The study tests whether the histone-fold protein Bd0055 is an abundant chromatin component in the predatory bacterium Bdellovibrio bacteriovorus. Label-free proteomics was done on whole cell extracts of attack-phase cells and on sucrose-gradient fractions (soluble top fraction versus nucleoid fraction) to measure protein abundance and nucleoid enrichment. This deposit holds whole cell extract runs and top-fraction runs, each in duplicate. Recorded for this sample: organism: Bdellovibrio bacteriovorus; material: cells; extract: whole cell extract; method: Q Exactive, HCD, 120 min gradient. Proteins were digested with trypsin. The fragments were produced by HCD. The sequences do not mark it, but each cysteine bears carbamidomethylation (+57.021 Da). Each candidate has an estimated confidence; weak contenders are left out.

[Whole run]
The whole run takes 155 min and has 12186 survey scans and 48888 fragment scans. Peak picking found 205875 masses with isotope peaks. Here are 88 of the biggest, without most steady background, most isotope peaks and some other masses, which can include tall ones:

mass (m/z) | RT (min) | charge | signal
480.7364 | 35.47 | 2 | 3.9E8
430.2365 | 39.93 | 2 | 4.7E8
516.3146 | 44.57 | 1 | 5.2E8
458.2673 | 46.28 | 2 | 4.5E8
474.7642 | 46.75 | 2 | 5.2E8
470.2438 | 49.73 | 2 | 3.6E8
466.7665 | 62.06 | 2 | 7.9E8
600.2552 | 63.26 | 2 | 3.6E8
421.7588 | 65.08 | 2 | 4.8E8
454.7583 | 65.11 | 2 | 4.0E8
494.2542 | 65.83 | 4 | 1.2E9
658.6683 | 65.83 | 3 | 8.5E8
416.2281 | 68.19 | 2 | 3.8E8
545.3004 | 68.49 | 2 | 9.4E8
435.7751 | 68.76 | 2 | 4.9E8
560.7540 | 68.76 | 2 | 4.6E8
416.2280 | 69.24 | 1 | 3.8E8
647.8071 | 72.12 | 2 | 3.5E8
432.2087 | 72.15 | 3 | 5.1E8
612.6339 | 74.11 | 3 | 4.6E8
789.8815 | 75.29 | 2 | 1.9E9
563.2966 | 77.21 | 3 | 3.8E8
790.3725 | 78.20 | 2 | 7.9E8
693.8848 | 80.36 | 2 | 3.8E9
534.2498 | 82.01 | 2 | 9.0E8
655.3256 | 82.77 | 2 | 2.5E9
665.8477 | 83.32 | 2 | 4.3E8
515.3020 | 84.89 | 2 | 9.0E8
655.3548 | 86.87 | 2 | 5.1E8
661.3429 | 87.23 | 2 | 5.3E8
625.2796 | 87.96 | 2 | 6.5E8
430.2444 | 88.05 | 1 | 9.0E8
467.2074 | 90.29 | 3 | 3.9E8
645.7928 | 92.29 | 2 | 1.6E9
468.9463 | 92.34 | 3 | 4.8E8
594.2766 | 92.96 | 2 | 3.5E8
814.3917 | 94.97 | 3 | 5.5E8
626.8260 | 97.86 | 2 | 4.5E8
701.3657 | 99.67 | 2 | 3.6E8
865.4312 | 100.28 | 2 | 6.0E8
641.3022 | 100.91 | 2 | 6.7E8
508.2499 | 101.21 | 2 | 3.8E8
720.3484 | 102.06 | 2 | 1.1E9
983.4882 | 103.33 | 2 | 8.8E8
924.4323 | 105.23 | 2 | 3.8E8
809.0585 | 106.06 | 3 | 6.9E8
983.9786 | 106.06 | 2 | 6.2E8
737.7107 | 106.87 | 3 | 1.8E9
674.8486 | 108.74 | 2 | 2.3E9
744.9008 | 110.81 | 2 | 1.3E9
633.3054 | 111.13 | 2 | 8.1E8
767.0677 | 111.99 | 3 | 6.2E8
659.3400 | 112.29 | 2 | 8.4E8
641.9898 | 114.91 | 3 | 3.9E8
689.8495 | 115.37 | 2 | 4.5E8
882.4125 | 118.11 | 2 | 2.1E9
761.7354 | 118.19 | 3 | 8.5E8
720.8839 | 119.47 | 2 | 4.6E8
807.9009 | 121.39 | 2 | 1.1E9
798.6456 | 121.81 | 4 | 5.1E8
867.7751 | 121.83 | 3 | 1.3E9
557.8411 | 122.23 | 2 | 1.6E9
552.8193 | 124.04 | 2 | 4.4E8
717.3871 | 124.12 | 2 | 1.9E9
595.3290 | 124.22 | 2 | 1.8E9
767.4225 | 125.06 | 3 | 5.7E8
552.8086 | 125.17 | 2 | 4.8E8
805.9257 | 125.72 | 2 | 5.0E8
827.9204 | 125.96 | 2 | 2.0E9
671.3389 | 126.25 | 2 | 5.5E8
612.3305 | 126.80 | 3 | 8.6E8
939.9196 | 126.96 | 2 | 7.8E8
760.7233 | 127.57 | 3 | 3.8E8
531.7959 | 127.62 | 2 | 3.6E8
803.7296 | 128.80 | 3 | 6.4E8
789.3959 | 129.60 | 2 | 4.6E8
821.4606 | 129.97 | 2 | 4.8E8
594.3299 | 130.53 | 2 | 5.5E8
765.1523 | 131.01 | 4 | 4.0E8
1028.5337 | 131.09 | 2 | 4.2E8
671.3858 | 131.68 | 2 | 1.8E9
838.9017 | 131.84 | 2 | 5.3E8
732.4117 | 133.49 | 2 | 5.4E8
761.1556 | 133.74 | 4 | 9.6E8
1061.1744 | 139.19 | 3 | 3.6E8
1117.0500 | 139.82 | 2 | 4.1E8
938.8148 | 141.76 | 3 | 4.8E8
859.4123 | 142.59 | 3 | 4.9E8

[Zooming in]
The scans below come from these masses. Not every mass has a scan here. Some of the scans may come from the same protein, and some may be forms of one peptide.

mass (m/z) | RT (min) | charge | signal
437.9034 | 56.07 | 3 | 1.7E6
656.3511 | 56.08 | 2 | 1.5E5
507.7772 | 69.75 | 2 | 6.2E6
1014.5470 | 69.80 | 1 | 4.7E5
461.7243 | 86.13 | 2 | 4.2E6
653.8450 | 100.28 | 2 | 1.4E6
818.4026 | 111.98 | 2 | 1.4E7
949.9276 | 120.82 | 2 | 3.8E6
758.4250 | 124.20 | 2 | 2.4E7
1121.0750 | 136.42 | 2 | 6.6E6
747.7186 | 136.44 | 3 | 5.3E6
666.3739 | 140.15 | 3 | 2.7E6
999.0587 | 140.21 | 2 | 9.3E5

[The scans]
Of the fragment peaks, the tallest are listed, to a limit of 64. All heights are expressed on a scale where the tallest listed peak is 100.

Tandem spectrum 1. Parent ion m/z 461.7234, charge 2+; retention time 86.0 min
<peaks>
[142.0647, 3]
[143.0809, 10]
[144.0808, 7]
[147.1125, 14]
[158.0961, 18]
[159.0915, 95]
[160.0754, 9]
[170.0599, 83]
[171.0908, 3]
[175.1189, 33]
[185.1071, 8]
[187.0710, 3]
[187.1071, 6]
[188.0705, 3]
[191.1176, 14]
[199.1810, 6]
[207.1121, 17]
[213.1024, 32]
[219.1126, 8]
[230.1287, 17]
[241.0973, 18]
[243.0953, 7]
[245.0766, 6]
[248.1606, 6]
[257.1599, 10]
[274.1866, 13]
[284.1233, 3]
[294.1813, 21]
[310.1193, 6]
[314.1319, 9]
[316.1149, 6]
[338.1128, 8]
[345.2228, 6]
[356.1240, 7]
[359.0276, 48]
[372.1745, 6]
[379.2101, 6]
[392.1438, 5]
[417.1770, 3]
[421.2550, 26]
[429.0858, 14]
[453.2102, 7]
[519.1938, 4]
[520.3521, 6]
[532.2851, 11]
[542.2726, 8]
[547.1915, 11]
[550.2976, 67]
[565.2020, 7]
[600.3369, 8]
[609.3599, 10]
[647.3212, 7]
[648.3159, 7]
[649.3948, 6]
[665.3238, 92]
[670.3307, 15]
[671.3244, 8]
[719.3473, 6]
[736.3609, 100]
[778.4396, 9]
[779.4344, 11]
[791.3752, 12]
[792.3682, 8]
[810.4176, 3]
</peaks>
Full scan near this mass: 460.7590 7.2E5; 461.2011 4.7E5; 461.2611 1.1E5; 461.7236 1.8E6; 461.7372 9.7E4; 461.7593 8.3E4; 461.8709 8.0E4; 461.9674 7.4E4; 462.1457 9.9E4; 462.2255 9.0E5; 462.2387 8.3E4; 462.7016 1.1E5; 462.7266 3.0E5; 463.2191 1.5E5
Hits:
  WADEFVR (prob. 99%)
Assignments:
<peaks>
[142.0647, 3] <?>
[143.0809, 10] <?>
[144.0808, 7] <?>
[147.1125, 14] <?>
[158.0961, 18] <?>
[159.0915, 95] <imm W>
[160.0754, 9] <?>
[170.0599, 83] <?>
[171.0908, 3] <?>
[175.1189, 33] <y1>
[185.1071, 8] <?>
[187.0710, 3] <int(AD)>
[187.1071, 6] <?>
[188.0705, 3] <?>
[191.1176, 14] <?>
[199.1810, 6] <?>
[207.1121, 17] <?>
[213.1024, 32] <?>
[219.1126, 8] <?>
[230.1287, 17] <a2>
[241.0973, 18] <?>
[243.0953, 7] <?>
[245.0766, 6] <int(DE)>
[248.1606, 6] <?>
[257.1599, 10] <y2-17>
[274.1866, 13] <y2>
[284.1233, 3] <?>
[294.1813, 21] <?>
[310.1193, 6] <?>
[314.1319, 9] <?>
[316.1149, 6] <int(ADE)>
[338.1128, 8] <?>
[345.2228, 6] <?>
[356.1240, 7] <?>
[359.0276, 48] <?>
[372.1745, 6] <?>
[379.2101, 6] <?>
[392.1438, 5] <int(DEF)>
[417.1770, 3] <?>
[421.2550, 26] <y3>
[429.0858, 14] <?>
[453.2102, 7] <p-17^2>
[519.1938, 4] <?>
[520.3521, 6] <?>
[532.2851, 11] <y4-18>
[542.2726, 8] <?>
[547.1915, 11] <?>
[550.2976, 67] <y4>
[565.2020, 7] <?>
[600.3369, 8] <?>
[609.3599, 10] <?>
[647.3212, 7] <?>
[648.3159, 7] <?>
[649.3948, 6] <?>
[665.3238, 92] <y5>
[670.3307, 15] <?>
[671.3244, 8] <?>
[719.3473, 6] <?>
[736.3609, 100] <y6>
[778.4396, 9] <?>
[779.4344, 11] <?>
[791.3752, 12] <?>
[792.3682, 8] <?>
[810.4176, 3] <?>
</peaks>

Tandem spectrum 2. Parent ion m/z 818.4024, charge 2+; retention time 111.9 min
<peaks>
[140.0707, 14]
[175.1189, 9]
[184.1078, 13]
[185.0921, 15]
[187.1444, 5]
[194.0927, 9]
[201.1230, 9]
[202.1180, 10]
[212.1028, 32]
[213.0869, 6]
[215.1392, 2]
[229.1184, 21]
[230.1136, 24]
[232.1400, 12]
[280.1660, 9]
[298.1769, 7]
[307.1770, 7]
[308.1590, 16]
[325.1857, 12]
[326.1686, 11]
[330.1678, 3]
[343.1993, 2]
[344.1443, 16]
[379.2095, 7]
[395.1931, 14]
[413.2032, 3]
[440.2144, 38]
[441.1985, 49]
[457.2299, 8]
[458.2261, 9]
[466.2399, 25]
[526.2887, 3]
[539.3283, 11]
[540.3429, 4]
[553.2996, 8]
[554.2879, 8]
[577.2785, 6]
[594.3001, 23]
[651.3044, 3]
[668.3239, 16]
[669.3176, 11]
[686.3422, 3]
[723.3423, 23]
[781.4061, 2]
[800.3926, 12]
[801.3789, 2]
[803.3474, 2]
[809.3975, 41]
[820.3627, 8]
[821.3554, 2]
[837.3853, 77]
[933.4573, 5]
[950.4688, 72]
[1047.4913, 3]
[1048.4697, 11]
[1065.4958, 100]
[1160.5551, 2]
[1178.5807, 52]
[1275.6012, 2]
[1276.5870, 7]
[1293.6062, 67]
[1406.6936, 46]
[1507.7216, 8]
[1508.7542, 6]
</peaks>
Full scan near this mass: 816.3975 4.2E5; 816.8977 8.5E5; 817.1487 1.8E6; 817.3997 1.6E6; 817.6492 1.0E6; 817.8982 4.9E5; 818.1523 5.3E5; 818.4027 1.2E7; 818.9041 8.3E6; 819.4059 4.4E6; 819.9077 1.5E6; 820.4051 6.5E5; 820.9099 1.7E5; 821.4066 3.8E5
Hits:
  QTIDLDINEQSFGR (prob. 40%)
  QTLDLDINEQSFGR (prob. 40%)
  QTIDIDINEQSFGR (prob. 15%)
Assignments for the first candidate:
<peaks>
[140.0707, 14] <?>
[175.1189, 9] <y1>
[184.1078, 13] <?>
[185.0921, 15] <?>
[187.1444, 5] <int(TI-28)>
[194.0927, 9] <?>
[201.1230, 9] <int(ID-28)>
[202.1180, 10] <a2>
[212.1028, 32] <b2-18>
[213.0869, 6] <b2-17>
[215.1392, 2] <int(TI)>
[229.1184, 21] <int(ID)>
[230.1136, 24] <b2>
[232.1400, 12] <y2>
[280.1660, 9] <?>
[298.1769, 7] <?>
[307.1770, 7] <?>
[308.1590, 16] <?>
[325.1857, 12] <b3-18>
[326.1686, 11] <b3-17>
[330.1678, 3] <int(TID)>
[343.1993, 2] <b3>
[344.1443, 16] <int(DLD)>
[379.2095, 7] <y3>
[395.1931, 14] <?>
[413.2032, 3] <?>
[440.2144, 38] <b4-18>
[441.1985, 49] <b4-17>
[457.2299, 8] <int(IDLD)>
[458.2261, 9] <b4>
[466.2399, 25] <y4>
[526.2887, 3] <?>
[539.3283, 11] <?>
[540.3429, 4] <?>
[553.2996, 8] <b5-18>
[554.2879, 8] <b5-17>
[577.2785, 6] <y5-17>
[594.3001, 23] <y5>
[651.3044, 3] <?>
[668.3239, 16] <b6-18>
[669.3176, 11] <?>
[686.3422, 3] <b6>
[723.3423, 23] <y6>
[781.4061, 2] <b7-18>
[800.3926, 12] <?>
[801.3789, 2] <?>
[803.3474, 2] <?>
[809.3975, 41] <p-18^2>
[820.3627, 8] <y7-17>
[821.3554, 2] <?>
[837.3853, 77] <y7>
[933.4573, 5] <?>
[950.4688, 72] <y8>
[1047.4913, 3] <y9-18>
[1048.4697, 11] <y9-17>
[1065.4958, 100] <y9>
[1160.5551, 2] <?>
[1178.5807, 52] <y10>
[1275.6012, 2] <y11-18>
[1276.5870, 7] <y11-17>
[1293.6062, 67] <y11>
[1406.6936, 46] <y12>
[1507.7216, 8] <?>
[1508.7542, 6] <?>
</peaks>

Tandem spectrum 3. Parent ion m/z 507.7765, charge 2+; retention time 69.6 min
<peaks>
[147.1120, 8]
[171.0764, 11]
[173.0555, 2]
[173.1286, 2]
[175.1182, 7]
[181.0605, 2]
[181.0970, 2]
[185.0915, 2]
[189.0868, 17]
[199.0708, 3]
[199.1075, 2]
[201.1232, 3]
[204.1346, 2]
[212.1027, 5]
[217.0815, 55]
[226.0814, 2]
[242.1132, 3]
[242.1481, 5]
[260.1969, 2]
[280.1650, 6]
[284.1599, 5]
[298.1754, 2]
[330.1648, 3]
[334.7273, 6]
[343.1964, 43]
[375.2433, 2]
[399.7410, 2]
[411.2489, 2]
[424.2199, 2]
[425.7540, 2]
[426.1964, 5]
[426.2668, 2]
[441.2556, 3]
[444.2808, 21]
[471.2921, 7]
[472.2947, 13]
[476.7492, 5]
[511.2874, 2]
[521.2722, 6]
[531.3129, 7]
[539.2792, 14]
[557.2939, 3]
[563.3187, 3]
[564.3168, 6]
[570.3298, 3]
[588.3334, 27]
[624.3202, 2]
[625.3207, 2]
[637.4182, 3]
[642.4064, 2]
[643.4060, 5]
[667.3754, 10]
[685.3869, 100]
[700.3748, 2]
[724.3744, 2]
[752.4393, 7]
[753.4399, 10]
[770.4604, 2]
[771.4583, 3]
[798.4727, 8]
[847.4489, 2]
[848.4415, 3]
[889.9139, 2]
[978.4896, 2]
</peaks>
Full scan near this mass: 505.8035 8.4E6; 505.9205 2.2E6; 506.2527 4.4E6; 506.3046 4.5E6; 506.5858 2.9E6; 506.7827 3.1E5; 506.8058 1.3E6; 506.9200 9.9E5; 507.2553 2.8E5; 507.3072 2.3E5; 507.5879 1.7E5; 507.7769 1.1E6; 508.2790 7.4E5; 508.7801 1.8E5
Hits:
  TDLPGSPSLK (prob. 99%)
Assignments:
<peaks>
[147.1120, 8] <y1>
[171.0764, 11] <?>
[173.0555, 2] <?>
[173.1286, 2] <int(SL-28)>
[175.1182, 7] <?>
[181.0605, 2] <?>
[181.0970, 2] <?>
[185.0915, 2] <int(SP)>
[189.0868, 17] <a2>
[199.0708, 3] <b2-18>
[199.1075, 2] <?>
[201.1232, 3] <int(SL)>
[204.1346, 2] <?>
[212.1027, 5] <?>
[217.0815, 55] <b2>
[226.0814, 2] <?>
[242.1132, 3] <int(PGS)>
[242.1481, 5] <?>
[260.1969, 2] <y2>
[280.1650, 6] <int(PSL-18)>
[284.1599, 5] <?>
[298.1754, 2] <int(PSL)>
[330.1648, 3] <b3>
[334.7273, 6] <?>
[343.1964, 43] <y7^2>
[375.2433, 2] <?>
[399.7410, 2] <y8^2>
[411.2489, 2] <?>
[424.2199, 2] <?>
[425.7540, 2] <?>
[426.1964, 5] <int(PGSPS)>
[426.2668, 2] <y4-18>
[441.2556, 3] <?>
[444.2808, 21] <y4>
[471.2921, 7] <?>
[472.2947, 13] <?>
[476.7492, 5] <?>
[511.2874, 2] <?>
[521.2722, 6] <?>
[531.3129, 7] <y5>
[539.2792, 14] <int(PGSPSL)>
[557.2939, 3] <?>
[563.3187, 3] <?>
[564.3168, 6] <?>
[570.3298, 3] <y6-18>
[588.3334, 27] <y6>
[624.3202, 2] <?>
[625.3207, 2] <?>
[637.4182, 3] <?>
[642.4064, 2] <?>
[643.4060, 5] <?>
[667.3754, 10] <y7-18>
[685.3869, 100] <y7>
[700.3748, 2] <?>
[724.3744, 2] <?>
[752.4393, 7] <?>
[753.4399, 10] <?>
[770.4604, 2] <?>
[771.4583, 3] <?>
[798.4727, 8] <y8>
[847.4489, 2] <?>
[848.4415, 3] <?>
[889.9139, 2] <?>
[978.4896, 2] <?>
</peaks>

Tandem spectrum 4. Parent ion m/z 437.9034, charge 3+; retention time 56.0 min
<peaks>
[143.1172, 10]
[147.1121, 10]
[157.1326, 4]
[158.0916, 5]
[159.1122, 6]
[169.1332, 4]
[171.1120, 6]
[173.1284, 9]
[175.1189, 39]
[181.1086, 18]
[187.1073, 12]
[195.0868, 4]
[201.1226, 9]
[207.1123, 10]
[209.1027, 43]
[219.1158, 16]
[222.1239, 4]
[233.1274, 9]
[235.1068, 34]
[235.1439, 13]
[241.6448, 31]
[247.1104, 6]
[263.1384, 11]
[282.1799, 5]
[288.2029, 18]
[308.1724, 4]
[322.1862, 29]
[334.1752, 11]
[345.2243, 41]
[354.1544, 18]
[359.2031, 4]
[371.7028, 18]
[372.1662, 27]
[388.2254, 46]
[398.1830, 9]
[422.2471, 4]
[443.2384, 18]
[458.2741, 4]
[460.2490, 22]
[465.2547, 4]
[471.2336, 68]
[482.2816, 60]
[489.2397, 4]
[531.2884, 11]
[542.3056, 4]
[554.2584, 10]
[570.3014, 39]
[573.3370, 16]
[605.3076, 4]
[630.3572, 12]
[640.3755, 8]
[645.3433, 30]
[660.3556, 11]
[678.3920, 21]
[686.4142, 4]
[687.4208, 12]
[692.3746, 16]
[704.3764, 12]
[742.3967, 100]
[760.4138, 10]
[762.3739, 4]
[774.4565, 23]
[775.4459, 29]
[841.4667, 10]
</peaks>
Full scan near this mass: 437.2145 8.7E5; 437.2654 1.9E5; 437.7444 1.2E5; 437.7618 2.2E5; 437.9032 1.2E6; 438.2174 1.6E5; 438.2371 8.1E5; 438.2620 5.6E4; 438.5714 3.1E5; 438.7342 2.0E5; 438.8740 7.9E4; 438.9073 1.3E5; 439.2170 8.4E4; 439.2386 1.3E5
Hits:
  HAYVVPYHGLR (prob. 99%)
Assignments:
<peaks>
[143.1172, 10] <int(GL-28)>
[147.1121, 10] <?>
[157.1326, 4] <?>
[158.0916, 5] <y1-17>
[159.1122, 6] <?>
[169.1332, 4] <?>
[171.1120, 6] <int(GL)>
[173.1284, 9] <?>
[175.1189, 39] <y1>
[181.1086, 18] <a2>
[187.1073, 12] <?>
[195.0868, 4] <int(HG)>
[201.1226, 9] <?>
[207.1123, 10] <int(AY-28)>
[209.1027, 43] <b2>
[219.1158, 16] <?>
[222.1239, 4] <?>
[233.1274, 9] <?>
[235.1068, 34] <int(AY)>
[235.1439, 13] <int(YV-28)>
[241.6448, 31] <y4^2>
[247.1104, 6] <?>
[263.1384, 11] <int(YV)>
[282.1799, 5] <?>
[288.2029, 18] <y2>
[308.1724, 4] <int(HGL)>
[322.1862, 29] <?>
[334.1752, 11] <int(AYV)>
[345.2243, 41] <y3>
[354.1544, 18] <b3-18>
[359.2031, 4] <?>
[371.7028, 18] <y6^2>
[372.1662, 27] <b3>
[388.2254, 46] <?>
[398.1830, 9] <int(PYH)>
[422.2471, 4] <?>
[443.2384, 18] <a4>
[458.2741, 4] <?>
[460.2490, 22] <?>
[465.2547, 4] <y4-17>
[471.2336, 68] <b4>
[482.2816, 60] <y4>
[489.2397, 4] <?>
[531.2884, 11] <?>
[542.3056, 4] <a5>
[554.2584, 10] <?>
[570.3014, 39] <b5>
[573.3370, 16] <?>
[605.3076, 4] <?>
[630.3572, 12] <?>
[640.3755, 8] <?>
[645.3433, 30] <y5>
[660.3556, 11] <?>
[678.3920, 21] <?>
[686.4142, 4] <?>
[687.4208, 12] <?>
[692.3746, 16] <?>
[704.3764, 12] <?>
[742.3967, 100] <y6>
[760.4138, 10] <?>
[762.3739, 4] <?>
[774.4565, 23] <?>
[775.4459, 29] <?>
[841.4667, 10] <y7>
</peaks>

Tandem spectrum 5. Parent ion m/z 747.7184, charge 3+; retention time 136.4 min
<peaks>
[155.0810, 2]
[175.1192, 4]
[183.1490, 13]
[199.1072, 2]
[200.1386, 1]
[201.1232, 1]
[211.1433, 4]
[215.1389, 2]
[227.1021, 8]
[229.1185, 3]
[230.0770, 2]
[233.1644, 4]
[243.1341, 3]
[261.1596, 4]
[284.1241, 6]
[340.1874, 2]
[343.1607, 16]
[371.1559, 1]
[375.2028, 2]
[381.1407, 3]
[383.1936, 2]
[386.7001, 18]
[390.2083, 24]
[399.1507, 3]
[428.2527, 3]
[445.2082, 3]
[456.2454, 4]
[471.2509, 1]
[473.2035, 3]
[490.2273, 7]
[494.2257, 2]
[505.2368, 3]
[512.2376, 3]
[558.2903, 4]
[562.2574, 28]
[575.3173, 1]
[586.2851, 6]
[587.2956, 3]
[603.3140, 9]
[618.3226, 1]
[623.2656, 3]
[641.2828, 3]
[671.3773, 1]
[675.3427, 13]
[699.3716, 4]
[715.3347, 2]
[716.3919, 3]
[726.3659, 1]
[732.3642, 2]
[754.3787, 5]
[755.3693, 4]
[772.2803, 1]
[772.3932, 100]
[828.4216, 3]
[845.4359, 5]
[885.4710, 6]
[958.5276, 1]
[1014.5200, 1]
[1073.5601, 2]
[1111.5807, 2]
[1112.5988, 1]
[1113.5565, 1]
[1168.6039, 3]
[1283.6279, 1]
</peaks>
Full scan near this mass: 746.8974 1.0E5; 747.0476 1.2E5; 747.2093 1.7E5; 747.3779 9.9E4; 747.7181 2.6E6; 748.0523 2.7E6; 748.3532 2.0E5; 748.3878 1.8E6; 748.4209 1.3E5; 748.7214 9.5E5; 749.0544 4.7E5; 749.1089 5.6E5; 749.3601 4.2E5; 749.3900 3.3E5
Hits:
  IDNLFIELDGPEIPIGDGSAR (prob. 99%)
Assignments:
<peaks>
[155.0810, 2] <int(GP)>
[175.1192, 4] <y1>
[183.1490, 13] <int(IP-28)>
[199.1072, 2] <int(PE-28)>
[200.1386, 1] <?>
[201.1232, 1] <a2>
[211.1433, 4] <int(IP)>
[215.1389, 2] <int(IE-28)>
[227.1021, 8] <int(PE)>
[229.1185, 3] <b2>
[230.0770, 2] <int(DN)>
[233.1644, 4] <int(LF-28)>
[243.1341, 3] <int(IE)>
[261.1596, 4] <int(LF)>
[284.1241, 6] <int(GPE)>
[340.1874, 2] <int(PEI)>
[343.1607, 16] <b3>
[371.1559, 1] <?>
[375.2028, 2] <int(NLF)>
[381.1407, 3] <?>
[383.1936, 2] <int(LDGP)>
[386.7001, 18] <y8^2>
[390.2083, 24] <y4>
[399.1507, 3] <int(DGPE)>
[428.2527, 3] <a4>
[445.2082, 3] <?>
[456.2454, 4] <b4>
[471.2509, 1] <?>
[473.2035, 3] <?>
[490.2273, 7] <int(DNLF)>
[494.2257, 2] <?>
[505.2368, 3] <y5>
[512.2376, 3] <?>
[558.2903, 4] <?>
[562.2574, 28] <y6>
[575.3173, 1] <a5>
[586.2851, 6] <b5-17>
[587.2956, 3] <?>
[603.3140, 9] <b5>
[618.3226, 1] <?>
[623.2656, 3] <?>
[641.2828, 3] <?>
[671.3773, 1] <?>
[675.3427, 13] <y7>
[699.3716, 4] <b6-17>
[715.3347, 2] <?>
[716.3919, 3] <b6>
[726.3659, 1] <?>
[732.3642, 2] <?>
[754.3787, 5] <y8-18>
[755.3693, 4] <y8-17>
[772.2803, 1] <?>
[772.3932, 100] <y8>
[828.4216, 3] <b7-17>
[845.4359, 5] <b7>
[885.4710, 6] <y9>
[958.5276, 1] <b8>
[1014.5200, 1] <y10>
[1073.5601, 2] <b9>
[1111.5807, 2] <y11>
[1112.5988, 1] <?>
[1113.5565, 1] <b10-17>
[1168.6039, 3] <y12>
[1283.6279, 1] <y13>
</peaks>

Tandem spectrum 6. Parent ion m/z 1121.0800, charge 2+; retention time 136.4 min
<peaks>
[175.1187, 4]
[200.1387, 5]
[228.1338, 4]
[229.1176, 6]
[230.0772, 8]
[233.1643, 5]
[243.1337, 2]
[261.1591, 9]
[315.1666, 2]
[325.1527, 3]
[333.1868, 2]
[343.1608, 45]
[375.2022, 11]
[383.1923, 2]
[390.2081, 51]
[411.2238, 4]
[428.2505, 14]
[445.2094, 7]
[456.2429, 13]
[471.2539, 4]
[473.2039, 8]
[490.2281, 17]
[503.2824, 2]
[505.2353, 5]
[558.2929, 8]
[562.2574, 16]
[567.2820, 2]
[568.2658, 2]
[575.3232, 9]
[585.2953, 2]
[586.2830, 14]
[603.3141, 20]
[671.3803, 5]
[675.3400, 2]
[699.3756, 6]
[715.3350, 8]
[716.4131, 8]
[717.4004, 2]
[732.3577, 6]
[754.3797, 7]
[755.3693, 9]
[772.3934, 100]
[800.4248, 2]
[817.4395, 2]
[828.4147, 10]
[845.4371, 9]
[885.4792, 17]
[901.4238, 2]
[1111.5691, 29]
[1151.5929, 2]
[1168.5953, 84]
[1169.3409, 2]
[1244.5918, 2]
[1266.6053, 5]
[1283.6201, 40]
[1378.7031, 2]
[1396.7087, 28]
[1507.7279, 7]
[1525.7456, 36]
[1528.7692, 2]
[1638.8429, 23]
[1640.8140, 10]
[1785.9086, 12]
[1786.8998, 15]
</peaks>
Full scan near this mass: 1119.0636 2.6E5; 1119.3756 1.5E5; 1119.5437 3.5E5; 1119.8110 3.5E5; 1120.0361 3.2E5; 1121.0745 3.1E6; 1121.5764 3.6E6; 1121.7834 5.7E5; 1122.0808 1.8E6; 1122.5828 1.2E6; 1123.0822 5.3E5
The same neutral mass as scan 5, at another charge and at about the same time. Recurring here: that scan's y5, y6, y7, y8, y9, y11, y12 and y13.
Hits:
  IDNLFIELDGPEIPIGDGSAR (prob. 90%)
Assignments:
<peaks>
[175.1187, 4] <y1>
[200.1387, 5] <int(NL-28)>
[228.1338, 4] <int(NL)>
[229.1176, 6] <b2>
[230.0772, 8] <int(DN)>
[233.1643, 5] <int(LF-28)>
[243.1337, 2] <int(IE)>
[261.1591, 9] <int(LF)>
[315.1666, 2] <a3>
[325.1527, 3] <b3-18>
[333.1868, 2] <y3>
[343.1608, 45] <b3>
[375.2022, 11] <int(NLF)>
[383.1923, 2] <int(LDGP)>
[390.2081, 51] <y4>
[411.2238, 4] <?>
[428.2505, 14] <a4>
[445.2094, 7] <?>
[456.2429, 13] <b4>
[471.2539, 4] <?>
[473.2039, 8] <?>
[490.2281, 17] <int(DNLF)>
[503.2824, 2] <int(LFIE)>
[505.2353, 5] <y5>
[558.2929, 8] <?>
[562.2574, 16] <y6>
[567.2820, 2] <?>
[568.2658, 2] <?>
[575.3232, 9] <?>
[585.2953, 2] <b5-18>
[586.2830, 14] <b5-17>
[603.3141, 20] <b5>
[671.3803, 5] <?>
[675.3400, 2] <y7>
[699.3756, 6] <b6-17>
[715.3350, 8] <?>
[716.4131, 8] <?>
[717.4004, 2] <?>
[732.3577, 6] <?>
[754.3797, 7] <y8-18>
[755.3693, 9] <y8-17>
[772.3934, 100] <y8>
[800.4248, 2] <?>
[817.4395, 2] <a7>
[828.4147, 10] <b7-17>
[845.4371, 9] <b7>
[885.4792, 17] <y9>
[901.4238, 2] <?>
[1111.5691, 29] <y11>
[1151.5929, 2] <?>
[1168.5953, 84] <y12>
[1169.3409, 2] <?>
[1244.5918, 2] <?>
[1266.6053, 5] <y13-17>
[1283.6201, 40] <y13>
[1378.7031, 2] <y14-18>
[1396.7087, 28] <y14>
[1507.7279, 7] <y15-18>
[1525.7456, 36] <y15>
[1528.7692, 2] <?>
[1638.8429, 23] <y16>
[1640.8140, 10] <?>
[1785.9086, 12] <y17>
[1786.8998, 15] <y17 isotope>
</peaks>

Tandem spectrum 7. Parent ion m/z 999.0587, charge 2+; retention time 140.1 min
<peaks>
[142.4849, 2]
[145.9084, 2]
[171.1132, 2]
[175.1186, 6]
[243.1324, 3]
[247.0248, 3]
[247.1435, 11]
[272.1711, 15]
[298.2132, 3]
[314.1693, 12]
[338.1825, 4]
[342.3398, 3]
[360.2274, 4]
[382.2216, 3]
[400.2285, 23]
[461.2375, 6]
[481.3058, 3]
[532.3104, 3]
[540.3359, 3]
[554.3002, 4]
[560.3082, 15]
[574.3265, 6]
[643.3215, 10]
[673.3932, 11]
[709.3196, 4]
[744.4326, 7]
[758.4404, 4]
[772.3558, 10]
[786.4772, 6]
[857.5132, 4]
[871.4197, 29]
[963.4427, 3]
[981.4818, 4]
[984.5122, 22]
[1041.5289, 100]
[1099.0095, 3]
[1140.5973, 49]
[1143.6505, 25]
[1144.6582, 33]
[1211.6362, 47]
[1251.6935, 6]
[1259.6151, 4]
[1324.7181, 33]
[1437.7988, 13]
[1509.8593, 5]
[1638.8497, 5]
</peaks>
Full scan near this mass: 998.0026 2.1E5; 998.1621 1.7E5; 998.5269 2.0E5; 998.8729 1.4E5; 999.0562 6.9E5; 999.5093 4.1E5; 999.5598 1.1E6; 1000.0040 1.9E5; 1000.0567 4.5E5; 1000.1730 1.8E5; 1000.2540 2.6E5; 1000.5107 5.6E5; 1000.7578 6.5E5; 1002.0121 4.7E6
Hits:
  VFLEALLAVGIVEQDQPR (prob. 99%)
Assignments:
<peaks>
[142.4849, 2] <?>
[145.9084, 2] <?>
[171.1132, 2] <int(AV)>
[175.1186, 6] <y1>
[243.1324, 3] <int(LE)>
[247.0248, 3] <?>
[247.1435, 11] <b2>
[272.1711, 15] <y2>
[298.2132, 3] <int(ALL)>
[314.1693, 12] <int(LEA)>
[338.1825, 4] <?>
[342.3398, 3] <?>
[360.2274, 4] <b3>
[382.2216, 3] <y3-18>
[400.2285, 23] <y3>
[461.2375, 6] <int(FLEA)>
[481.3058, 3] <?>
[532.3104, 3] <a5>
[540.3359, 3] <?>
[554.3002, 4] <?>
[560.3082, 15] <b5>
[574.3265, 6] <?>
[643.3215, 10] <y5>
[673.3932, 11] <b6>
[709.3196, 4] <?>
[744.4326, 7] <?>
[758.4404, 4] <?>
[772.3558, 10] <y6>
[786.4772, 6] <b7>
[857.5132, 4] <b8>
[871.4197, 29] <y7>
[963.4427, 3] <?>
[981.4818, 4] <?>
[984.5122, 22] <y8>
[1041.5289, 100] <y9>
[1099.0095, 3] <?>
[1140.5973, 49] <y10>
[1143.6505, 25] <?>
[1144.6582, 33] <?>
[1211.6362, 47] <y11>
[1251.6935, 6] <?>
[1259.6151, 4] <?>
[1324.7181, 33] <y12>
[1437.7988, 13] <y13>
[1509.8593, 5] <?>
[1638.8497, 5] <?>
</peaks>

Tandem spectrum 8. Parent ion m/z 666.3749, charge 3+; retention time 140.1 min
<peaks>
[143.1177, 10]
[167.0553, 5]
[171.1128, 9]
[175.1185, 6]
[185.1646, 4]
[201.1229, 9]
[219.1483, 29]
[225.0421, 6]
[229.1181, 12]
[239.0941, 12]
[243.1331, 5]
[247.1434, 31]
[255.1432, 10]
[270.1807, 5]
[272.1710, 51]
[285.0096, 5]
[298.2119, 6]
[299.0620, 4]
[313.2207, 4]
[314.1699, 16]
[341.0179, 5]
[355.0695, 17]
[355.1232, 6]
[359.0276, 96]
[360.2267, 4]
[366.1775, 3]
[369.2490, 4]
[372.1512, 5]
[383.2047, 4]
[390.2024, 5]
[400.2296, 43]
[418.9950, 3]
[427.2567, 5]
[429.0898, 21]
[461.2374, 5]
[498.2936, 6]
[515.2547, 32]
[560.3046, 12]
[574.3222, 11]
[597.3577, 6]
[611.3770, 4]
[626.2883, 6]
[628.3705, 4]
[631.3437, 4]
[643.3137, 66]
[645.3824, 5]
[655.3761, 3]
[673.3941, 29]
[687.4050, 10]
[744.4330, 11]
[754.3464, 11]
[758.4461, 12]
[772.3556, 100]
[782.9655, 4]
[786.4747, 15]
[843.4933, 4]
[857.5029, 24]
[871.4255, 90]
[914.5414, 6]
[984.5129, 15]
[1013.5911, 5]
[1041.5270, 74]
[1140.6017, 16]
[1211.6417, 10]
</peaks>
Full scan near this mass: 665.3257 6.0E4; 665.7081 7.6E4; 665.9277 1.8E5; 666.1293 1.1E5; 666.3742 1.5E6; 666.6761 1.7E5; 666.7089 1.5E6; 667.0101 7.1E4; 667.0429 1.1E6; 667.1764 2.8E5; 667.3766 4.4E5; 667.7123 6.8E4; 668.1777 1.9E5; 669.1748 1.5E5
The same neutral mass as scan 7, at another charge and at about the same time. Shared peaks include that scan's y3, y5, y6, y7, y8, y9, y10 and y11.
Hits:
  VFLEALLAVGIVEQDQPR (prob. 99%)
Assignments:
<peaks>
[143.1177, 10] <int(AV-28)>
[167.0553, 5] <?>
[171.1128, 9] <int(AV)>
[175.1185, 6] <y1>
[185.1646, 4] <?>
[201.1229, 9] <int(VE-28)>
[219.1483, 29] <a2>
[225.0421, 6] <?>
[229.1181, 12] <int(VE)>
[239.0941, 12] <?>
[243.1331, 5] <int(LE)>
[247.1434, 31] <b2>
[255.1432, 10] <y2-17>
[270.1807, 5] <int(VGI)>
[272.1710, 51] <y2>
[285.0096, 5] <?>
[298.2119, 6] <int(ALL)>
[299.0620, 4] <?>
[313.2207, 4] <?>
[314.1699, 16] <int(LEA)>
[341.0179, 5] <?>
[355.0695, 17] <?>
[355.1232, 6] <?>
[359.0276, 96] <?>
[360.2267, 4] <b3>
[366.1775, 3] <?>
[369.2490, 4] <int(ALLA)>
[372.1512, 5] <int(QDQ)>
[383.2047, 4] <y3-17>
[390.2024, 5] <int(FLE)>
[400.2296, 43] <y3>
[418.9950, 3] <?>
[427.2567, 5] <int(LEAL)>
[429.0898, 21] <?>
[461.2374, 5] <int(FLEA)>
[498.2936, 6] <?>
[515.2547, 32] <y4>
[560.3046, 12] <b5>
[574.3222, 11] <?>
[597.3577, 6] <?>
[611.3770, 4] <?>
[626.2883, 6] <y5-17>
[628.3705, 4] <?>
[631.3437, 4] <?>
[643.3137, 66] <y5>
[645.3824, 5] <?>
[655.3761, 3] <b6-18>
[673.3941, 29] <b6>
[687.4050, 10] <?>
[744.4330, 11] <?>
[754.3464, 11] <y6-18>
[758.4461, 12] <?>
[772.3556, 100] <y6>
[782.9655, 4] <?>
[786.4747, 15] <b7>
[843.4933, 4] <?>
[857.5029, 24] <b8>
[871.4255, 90] <y7>
[914.5414, 6] <?>
[984.5129, 15] <y8>
[1013.5911, 5] <b10>
[1041.5270, 74] <y9>
[1140.6017, 16] <y10>
[1211.6417, 10] <y11>
</peaks>

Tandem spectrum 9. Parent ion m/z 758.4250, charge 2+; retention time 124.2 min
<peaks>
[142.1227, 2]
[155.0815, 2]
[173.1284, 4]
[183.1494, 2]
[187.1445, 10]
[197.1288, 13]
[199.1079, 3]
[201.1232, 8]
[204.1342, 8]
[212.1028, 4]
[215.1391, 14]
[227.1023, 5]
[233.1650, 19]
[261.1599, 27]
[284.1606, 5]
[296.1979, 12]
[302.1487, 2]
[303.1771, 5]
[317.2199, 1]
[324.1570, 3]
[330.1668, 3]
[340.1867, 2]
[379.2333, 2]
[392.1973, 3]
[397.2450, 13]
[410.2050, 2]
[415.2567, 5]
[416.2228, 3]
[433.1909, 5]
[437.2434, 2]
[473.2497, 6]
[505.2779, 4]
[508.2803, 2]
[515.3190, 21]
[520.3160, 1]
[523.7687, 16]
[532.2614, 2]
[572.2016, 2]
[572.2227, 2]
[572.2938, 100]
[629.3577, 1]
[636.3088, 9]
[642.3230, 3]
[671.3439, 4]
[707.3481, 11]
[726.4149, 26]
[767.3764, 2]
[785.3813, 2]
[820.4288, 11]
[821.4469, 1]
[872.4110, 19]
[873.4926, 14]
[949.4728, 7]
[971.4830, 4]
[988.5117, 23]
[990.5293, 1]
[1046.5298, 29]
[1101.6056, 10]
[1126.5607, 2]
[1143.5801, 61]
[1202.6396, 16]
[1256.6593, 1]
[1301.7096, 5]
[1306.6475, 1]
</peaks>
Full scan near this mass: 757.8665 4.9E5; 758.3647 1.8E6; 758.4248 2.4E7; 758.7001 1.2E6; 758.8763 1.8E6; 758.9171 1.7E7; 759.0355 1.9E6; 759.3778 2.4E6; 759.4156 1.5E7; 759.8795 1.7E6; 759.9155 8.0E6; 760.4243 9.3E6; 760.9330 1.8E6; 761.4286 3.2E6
Hits:
  LTVTIDFPNPTIGK (prob. 99%)
Assignments:
<peaks>
[142.1227, 2] <?>
[155.0815, 2] <?>
[173.1284, 4] <?>
[183.1494, 2] <?>
[187.1445, 10] <a2>
[197.1288, 13] <b2-18>
[199.1079, 3] <?>
[201.1232, 8] <?>
[204.1342, 8] <y2>
[212.1028, 4] <?>
[215.1391, 14] <b2>
[227.1023, 5] <?>
[233.1650, 19] <?>
[261.1599, 27] <?>
[284.1606, 5] <?>
[296.1979, 12] <b3-18>
[302.1487, 2] <?>
[303.1771, 5] <?>
[317.2199, 1] <y3>
[324.1570, 3] <?>
[330.1668, 3] <int(TID)>
[340.1867, 2] <?>
[379.2333, 2] <?>
[392.1973, 3] <?>
[397.2450, 13] <b4-18>
[410.2050, 2] <int(PNPT)>
[415.2567, 5] <b4>
[416.2228, 3] <?>
[433.1909, 5] <?>
[437.2434, 2] <y8^2>
[473.2497, 6] <?>
[505.2779, 4] <?>
[508.2803, 2] <?>
[515.3190, 21] <y5>
[520.3160, 1] <?>
[523.7687, 16] <?>
[532.2614, 2] <?>
[572.2016, 2] <?>
[572.2227, 2] <?>
[572.2938, 100] <?>
[629.3577, 1] <y6>
[636.3088, 9] <?>
[642.3230, 3] <?>
[671.3439, 4] <?>
[707.3481, 11] <?>
[726.4149, 26] <y7>
[767.3764, 2] <?>
[785.3813, 2] <?>
[820.4288, 11] <?>
[821.4469, 1] <?>
[872.4110, 19] <?>
[873.4926, 14] <y8>
[949.4728, 7] <?>
[971.4830, 4] <y9-17>
[988.5117, 23] <y9>
[990.5293, 1] <?>
[1046.5298, 29] <?>
[1101.6056, 10] <y10>
[1126.5607, 2] <?>
[1143.5801, 61] <?>
[1202.6396, 16] <y11>
[1256.6593, 1] <?>
[1301.7096, 5] <y12>
[1306.6475, 1] <?>
</peaks>

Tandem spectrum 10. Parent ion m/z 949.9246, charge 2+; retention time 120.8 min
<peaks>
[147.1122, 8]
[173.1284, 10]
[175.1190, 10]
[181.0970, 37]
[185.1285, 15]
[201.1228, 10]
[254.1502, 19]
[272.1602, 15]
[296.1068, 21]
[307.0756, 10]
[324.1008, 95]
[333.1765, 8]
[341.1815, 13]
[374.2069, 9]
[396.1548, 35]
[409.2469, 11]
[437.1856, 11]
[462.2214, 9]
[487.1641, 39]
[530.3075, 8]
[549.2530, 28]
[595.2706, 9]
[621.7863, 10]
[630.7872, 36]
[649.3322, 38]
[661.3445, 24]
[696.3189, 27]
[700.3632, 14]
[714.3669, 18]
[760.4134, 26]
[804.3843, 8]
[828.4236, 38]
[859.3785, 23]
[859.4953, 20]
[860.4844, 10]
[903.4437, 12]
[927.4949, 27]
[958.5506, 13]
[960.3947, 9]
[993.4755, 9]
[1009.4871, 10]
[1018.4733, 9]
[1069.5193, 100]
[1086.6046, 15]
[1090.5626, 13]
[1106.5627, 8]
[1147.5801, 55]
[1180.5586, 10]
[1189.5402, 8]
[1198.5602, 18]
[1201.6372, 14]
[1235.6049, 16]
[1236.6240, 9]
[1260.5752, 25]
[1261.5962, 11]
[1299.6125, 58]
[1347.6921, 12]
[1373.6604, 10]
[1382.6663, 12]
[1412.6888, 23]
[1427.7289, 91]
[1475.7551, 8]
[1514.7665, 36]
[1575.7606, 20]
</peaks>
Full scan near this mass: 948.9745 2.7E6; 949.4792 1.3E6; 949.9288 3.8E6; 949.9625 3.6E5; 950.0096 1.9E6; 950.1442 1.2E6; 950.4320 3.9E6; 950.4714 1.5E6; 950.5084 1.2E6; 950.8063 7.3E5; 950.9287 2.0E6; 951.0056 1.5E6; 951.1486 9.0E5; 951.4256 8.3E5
Hits:
  YCYITEPIYFSEGEK (prob. 90%)
Assignments:
<peaks>
[147.1122, 8] <y1>
[173.1284, 10] <?>
[175.1190, 10] <?>
[181.0970, 37] <?>
[185.1285, 15] <?>
[201.1228, 10] <?>
[254.1502, 19] <?>
[272.1602, 15] <?>
[296.1068, 21] <a2>
[307.0756, 10] <?>
[324.1008, 95] <b2>
[333.1765, 8] <y3>
[341.1815, 13] <?>
[374.2069, 9] <int(PIY)>
[396.1548, 35] <?>
[409.2469, 11] <?>
[437.1856, 11] <int(CYI)>
[462.2214, 9] <y4>
[487.1641, 39] <b3>
[530.3075, 8] <?>
[549.2530, 28] <y5>
[595.2706, 9] <?>
[621.7863, 10] <?>
[630.7872, 36] <?>
[649.3322, 38] <?>
[661.3445, 24] <?>
[696.3189, 27] <y6>
[700.3632, 14] <?>
[714.3669, 18] <?>
[760.4134, 26] <?>
[804.3843, 8] <?>
[828.4236, 38] <?>
[859.3785, 23] <y7>
[859.4953, 20] <?>
[860.4844, 10] <?>
[903.4437, 12] <?>
[927.4949, 27] <?>
[958.5506, 13] <?>
[960.3947, 9] <?>
[993.4755, 9] <?>
[1009.4871, 10] <?>
[1018.4733, 9] <?>
[1069.5193, 100] <y9>
[1086.6046, 15] <?>
[1090.5626, 13] <?>
[1106.5627, 8] <?>
[1147.5801, 55] <?>
[1180.5586, 10] <y10-18>
[1189.5402, 8] <?>
[1198.5602, 18] <y10>
[1201.6372, 14] <?>
[1235.6049, 16] <?>
[1236.6240, 9] <?>
[1260.5752, 25] <?>
[1261.5962, 11] <?>
[1299.6125, 58] <y11>
[1347.6921, 12] <?>
[1373.6604, 10] <?>
[1382.6663, 12] <?>
[1412.6888, 23] <y12>
[1427.7289, 91] <?>
[1475.7551, 8] <?>
[1514.7665, 36] <?>
[1575.7606, 20] <y13>
</peaks>
Another precursor seems to contribute: KVETDSGSVDGNALGASIGYVGASGFYVK, charge 3, m/z 950.14; its peaks: 409.2469 [y3], 700.3632 [y6], 828.4236 [y8], 903.4437 [b9], 927.4949 [y9], 1018.4733 [b10], 1090.5626 [y10], 1147.5801 [y11], 1260.5752 [b13], 1347.6921 [y13], 1373.6604 [b14], 1475.7551 [y15]

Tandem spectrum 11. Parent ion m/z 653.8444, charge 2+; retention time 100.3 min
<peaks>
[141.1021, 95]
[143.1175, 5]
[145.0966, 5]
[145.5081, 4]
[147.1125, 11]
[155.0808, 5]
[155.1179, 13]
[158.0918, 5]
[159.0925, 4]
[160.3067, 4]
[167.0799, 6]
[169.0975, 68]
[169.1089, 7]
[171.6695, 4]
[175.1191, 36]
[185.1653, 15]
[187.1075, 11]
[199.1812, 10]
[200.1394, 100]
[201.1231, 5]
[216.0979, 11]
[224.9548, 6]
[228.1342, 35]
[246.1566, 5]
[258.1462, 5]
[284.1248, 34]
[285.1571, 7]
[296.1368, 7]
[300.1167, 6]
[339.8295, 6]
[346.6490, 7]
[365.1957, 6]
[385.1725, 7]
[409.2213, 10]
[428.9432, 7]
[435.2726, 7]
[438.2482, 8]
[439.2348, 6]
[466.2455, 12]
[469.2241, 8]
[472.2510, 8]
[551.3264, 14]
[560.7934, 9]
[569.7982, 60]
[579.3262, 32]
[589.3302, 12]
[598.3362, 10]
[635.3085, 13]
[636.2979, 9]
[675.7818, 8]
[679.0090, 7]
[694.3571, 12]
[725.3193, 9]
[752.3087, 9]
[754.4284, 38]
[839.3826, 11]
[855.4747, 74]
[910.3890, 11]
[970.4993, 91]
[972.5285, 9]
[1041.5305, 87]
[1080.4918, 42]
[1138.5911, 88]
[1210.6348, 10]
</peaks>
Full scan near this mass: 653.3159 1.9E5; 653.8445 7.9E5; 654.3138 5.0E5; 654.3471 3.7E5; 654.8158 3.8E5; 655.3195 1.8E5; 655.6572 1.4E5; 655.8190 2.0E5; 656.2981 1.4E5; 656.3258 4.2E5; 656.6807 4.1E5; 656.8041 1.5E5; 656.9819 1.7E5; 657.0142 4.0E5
Hits:
  PAPADTGVYFIR (prob. 99%)
Assignments:
<peaks>
[141.1021, 95] <a2>
[143.1175, 5] <?>
[145.0966, 5] <?>
[145.5081, 4] <?>
[147.1125, 11] <?>
[155.0808, 5] <?>
[155.1179, 13] <?>
[158.0918, 5] <y1-17>
[159.0925, 4] <?>
[160.3067, 4] <?>
[167.0799, 6] <?>
[169.0975, 68] <b2>
[169.1089, 7] <?>
[171.6695, 4] <?>
[175.1191, 36] <y1>
[185.1653, 15] <?>
[187.1075, 11] <?>
[199.1812, 10] <?>
[200.1394, 100] <?>
[201.1231, 5] <?>
[216.0979, 11] <?>
[224.9548, 6] <?>
[228.1342, 35] <?>
[246.1566, 5] <?>
[258.1462, 5] <int(TGV)>
[284.1248, 34] <int(PAD)>
[285.1571, 7] <?>
[296.1368, 7] <?>
[300.1167, 6] <?>
[339.8295, 6] <?>
[346.6490, 7] <?>
[365.1957, 6] <?>
[385.1725, 7] <int(PADT)>
[409.2213, 10] <?>
[428.9432, 7] <?>
[435.2726, 7] <y3>
[438.2482, 8] <?>
[439.2348, 6] <?>
[466.2455, 12] <?>
[469.2241, 8] <?>
[472.2510, 8] <?>
[551.3264, 14] <?>
[560.7934, 9] <y10-18^2>
[569.7982, 60] <y10^2>
[579.3262, 32] <?>
[589.3302, 12] <?>
[598.3362, 10] <y4>
[635.3085, 13] <?>
[636.2979, 9] <?>
[675.7818, 8] <?>
[679.0090, 7] <?>
[694.3571, 12] <?>
[725.3193, 9] <?>
[752.3087, 9] <?>
[754.4284, 38] <y6>
[839.3826, 11] <?>
[855.4747, 74] <y7>
[910.3890, 11] <?>
[970.4993, 91] <y8>
[972.5285, 9] <?>
[1041.5305, 87] <y9>
[1080.4918, 42] <?>
[1138.5911, 88] <y10>
[1210.6348, 10] <?>
</peaks>

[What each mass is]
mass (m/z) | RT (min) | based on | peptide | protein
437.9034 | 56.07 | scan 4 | HAYVVPYHGLR | lpxC
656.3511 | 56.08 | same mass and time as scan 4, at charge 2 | HAYVVPYHGLR | lpxC
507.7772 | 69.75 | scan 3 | TDLPGSPSLK | lpxC
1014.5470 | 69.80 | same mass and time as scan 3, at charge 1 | TDLPGSPSLK | lpxC
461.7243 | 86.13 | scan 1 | WADEFVR | lpxC
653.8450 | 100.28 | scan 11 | PAPADTGVYFIR | lpxC
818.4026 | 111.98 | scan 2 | QTIDLDINEQSFGR (I or L uncertain) | lpxC
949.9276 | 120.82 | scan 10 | YCYITEPIYFSEGEK | lpxC
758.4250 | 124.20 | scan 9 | LTVTIDFPNPTIGK | lpxC
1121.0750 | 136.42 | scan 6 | IDNLFIELDGPEIPIGDGSAR | lpxC
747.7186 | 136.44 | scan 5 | IDNLFIELDGPEIPIGDGSAR | lpxC
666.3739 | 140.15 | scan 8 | VFLEALLAVGIVEQDQPR | lpxC
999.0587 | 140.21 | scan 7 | VFLEALLAVGIVEQDQPR | lpxC

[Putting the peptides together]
- Scans 1, 2, 3, 4, 5, 6, 7, 8, 9, 10 and 11: 9 peptides of UDP-3-O-acyl-N-acetylglucosamine deacetylase (lpxC, Q6MKC0). These scans cover residues 30-51, 88-126, 128-181 and 228-234 of its 302 residues.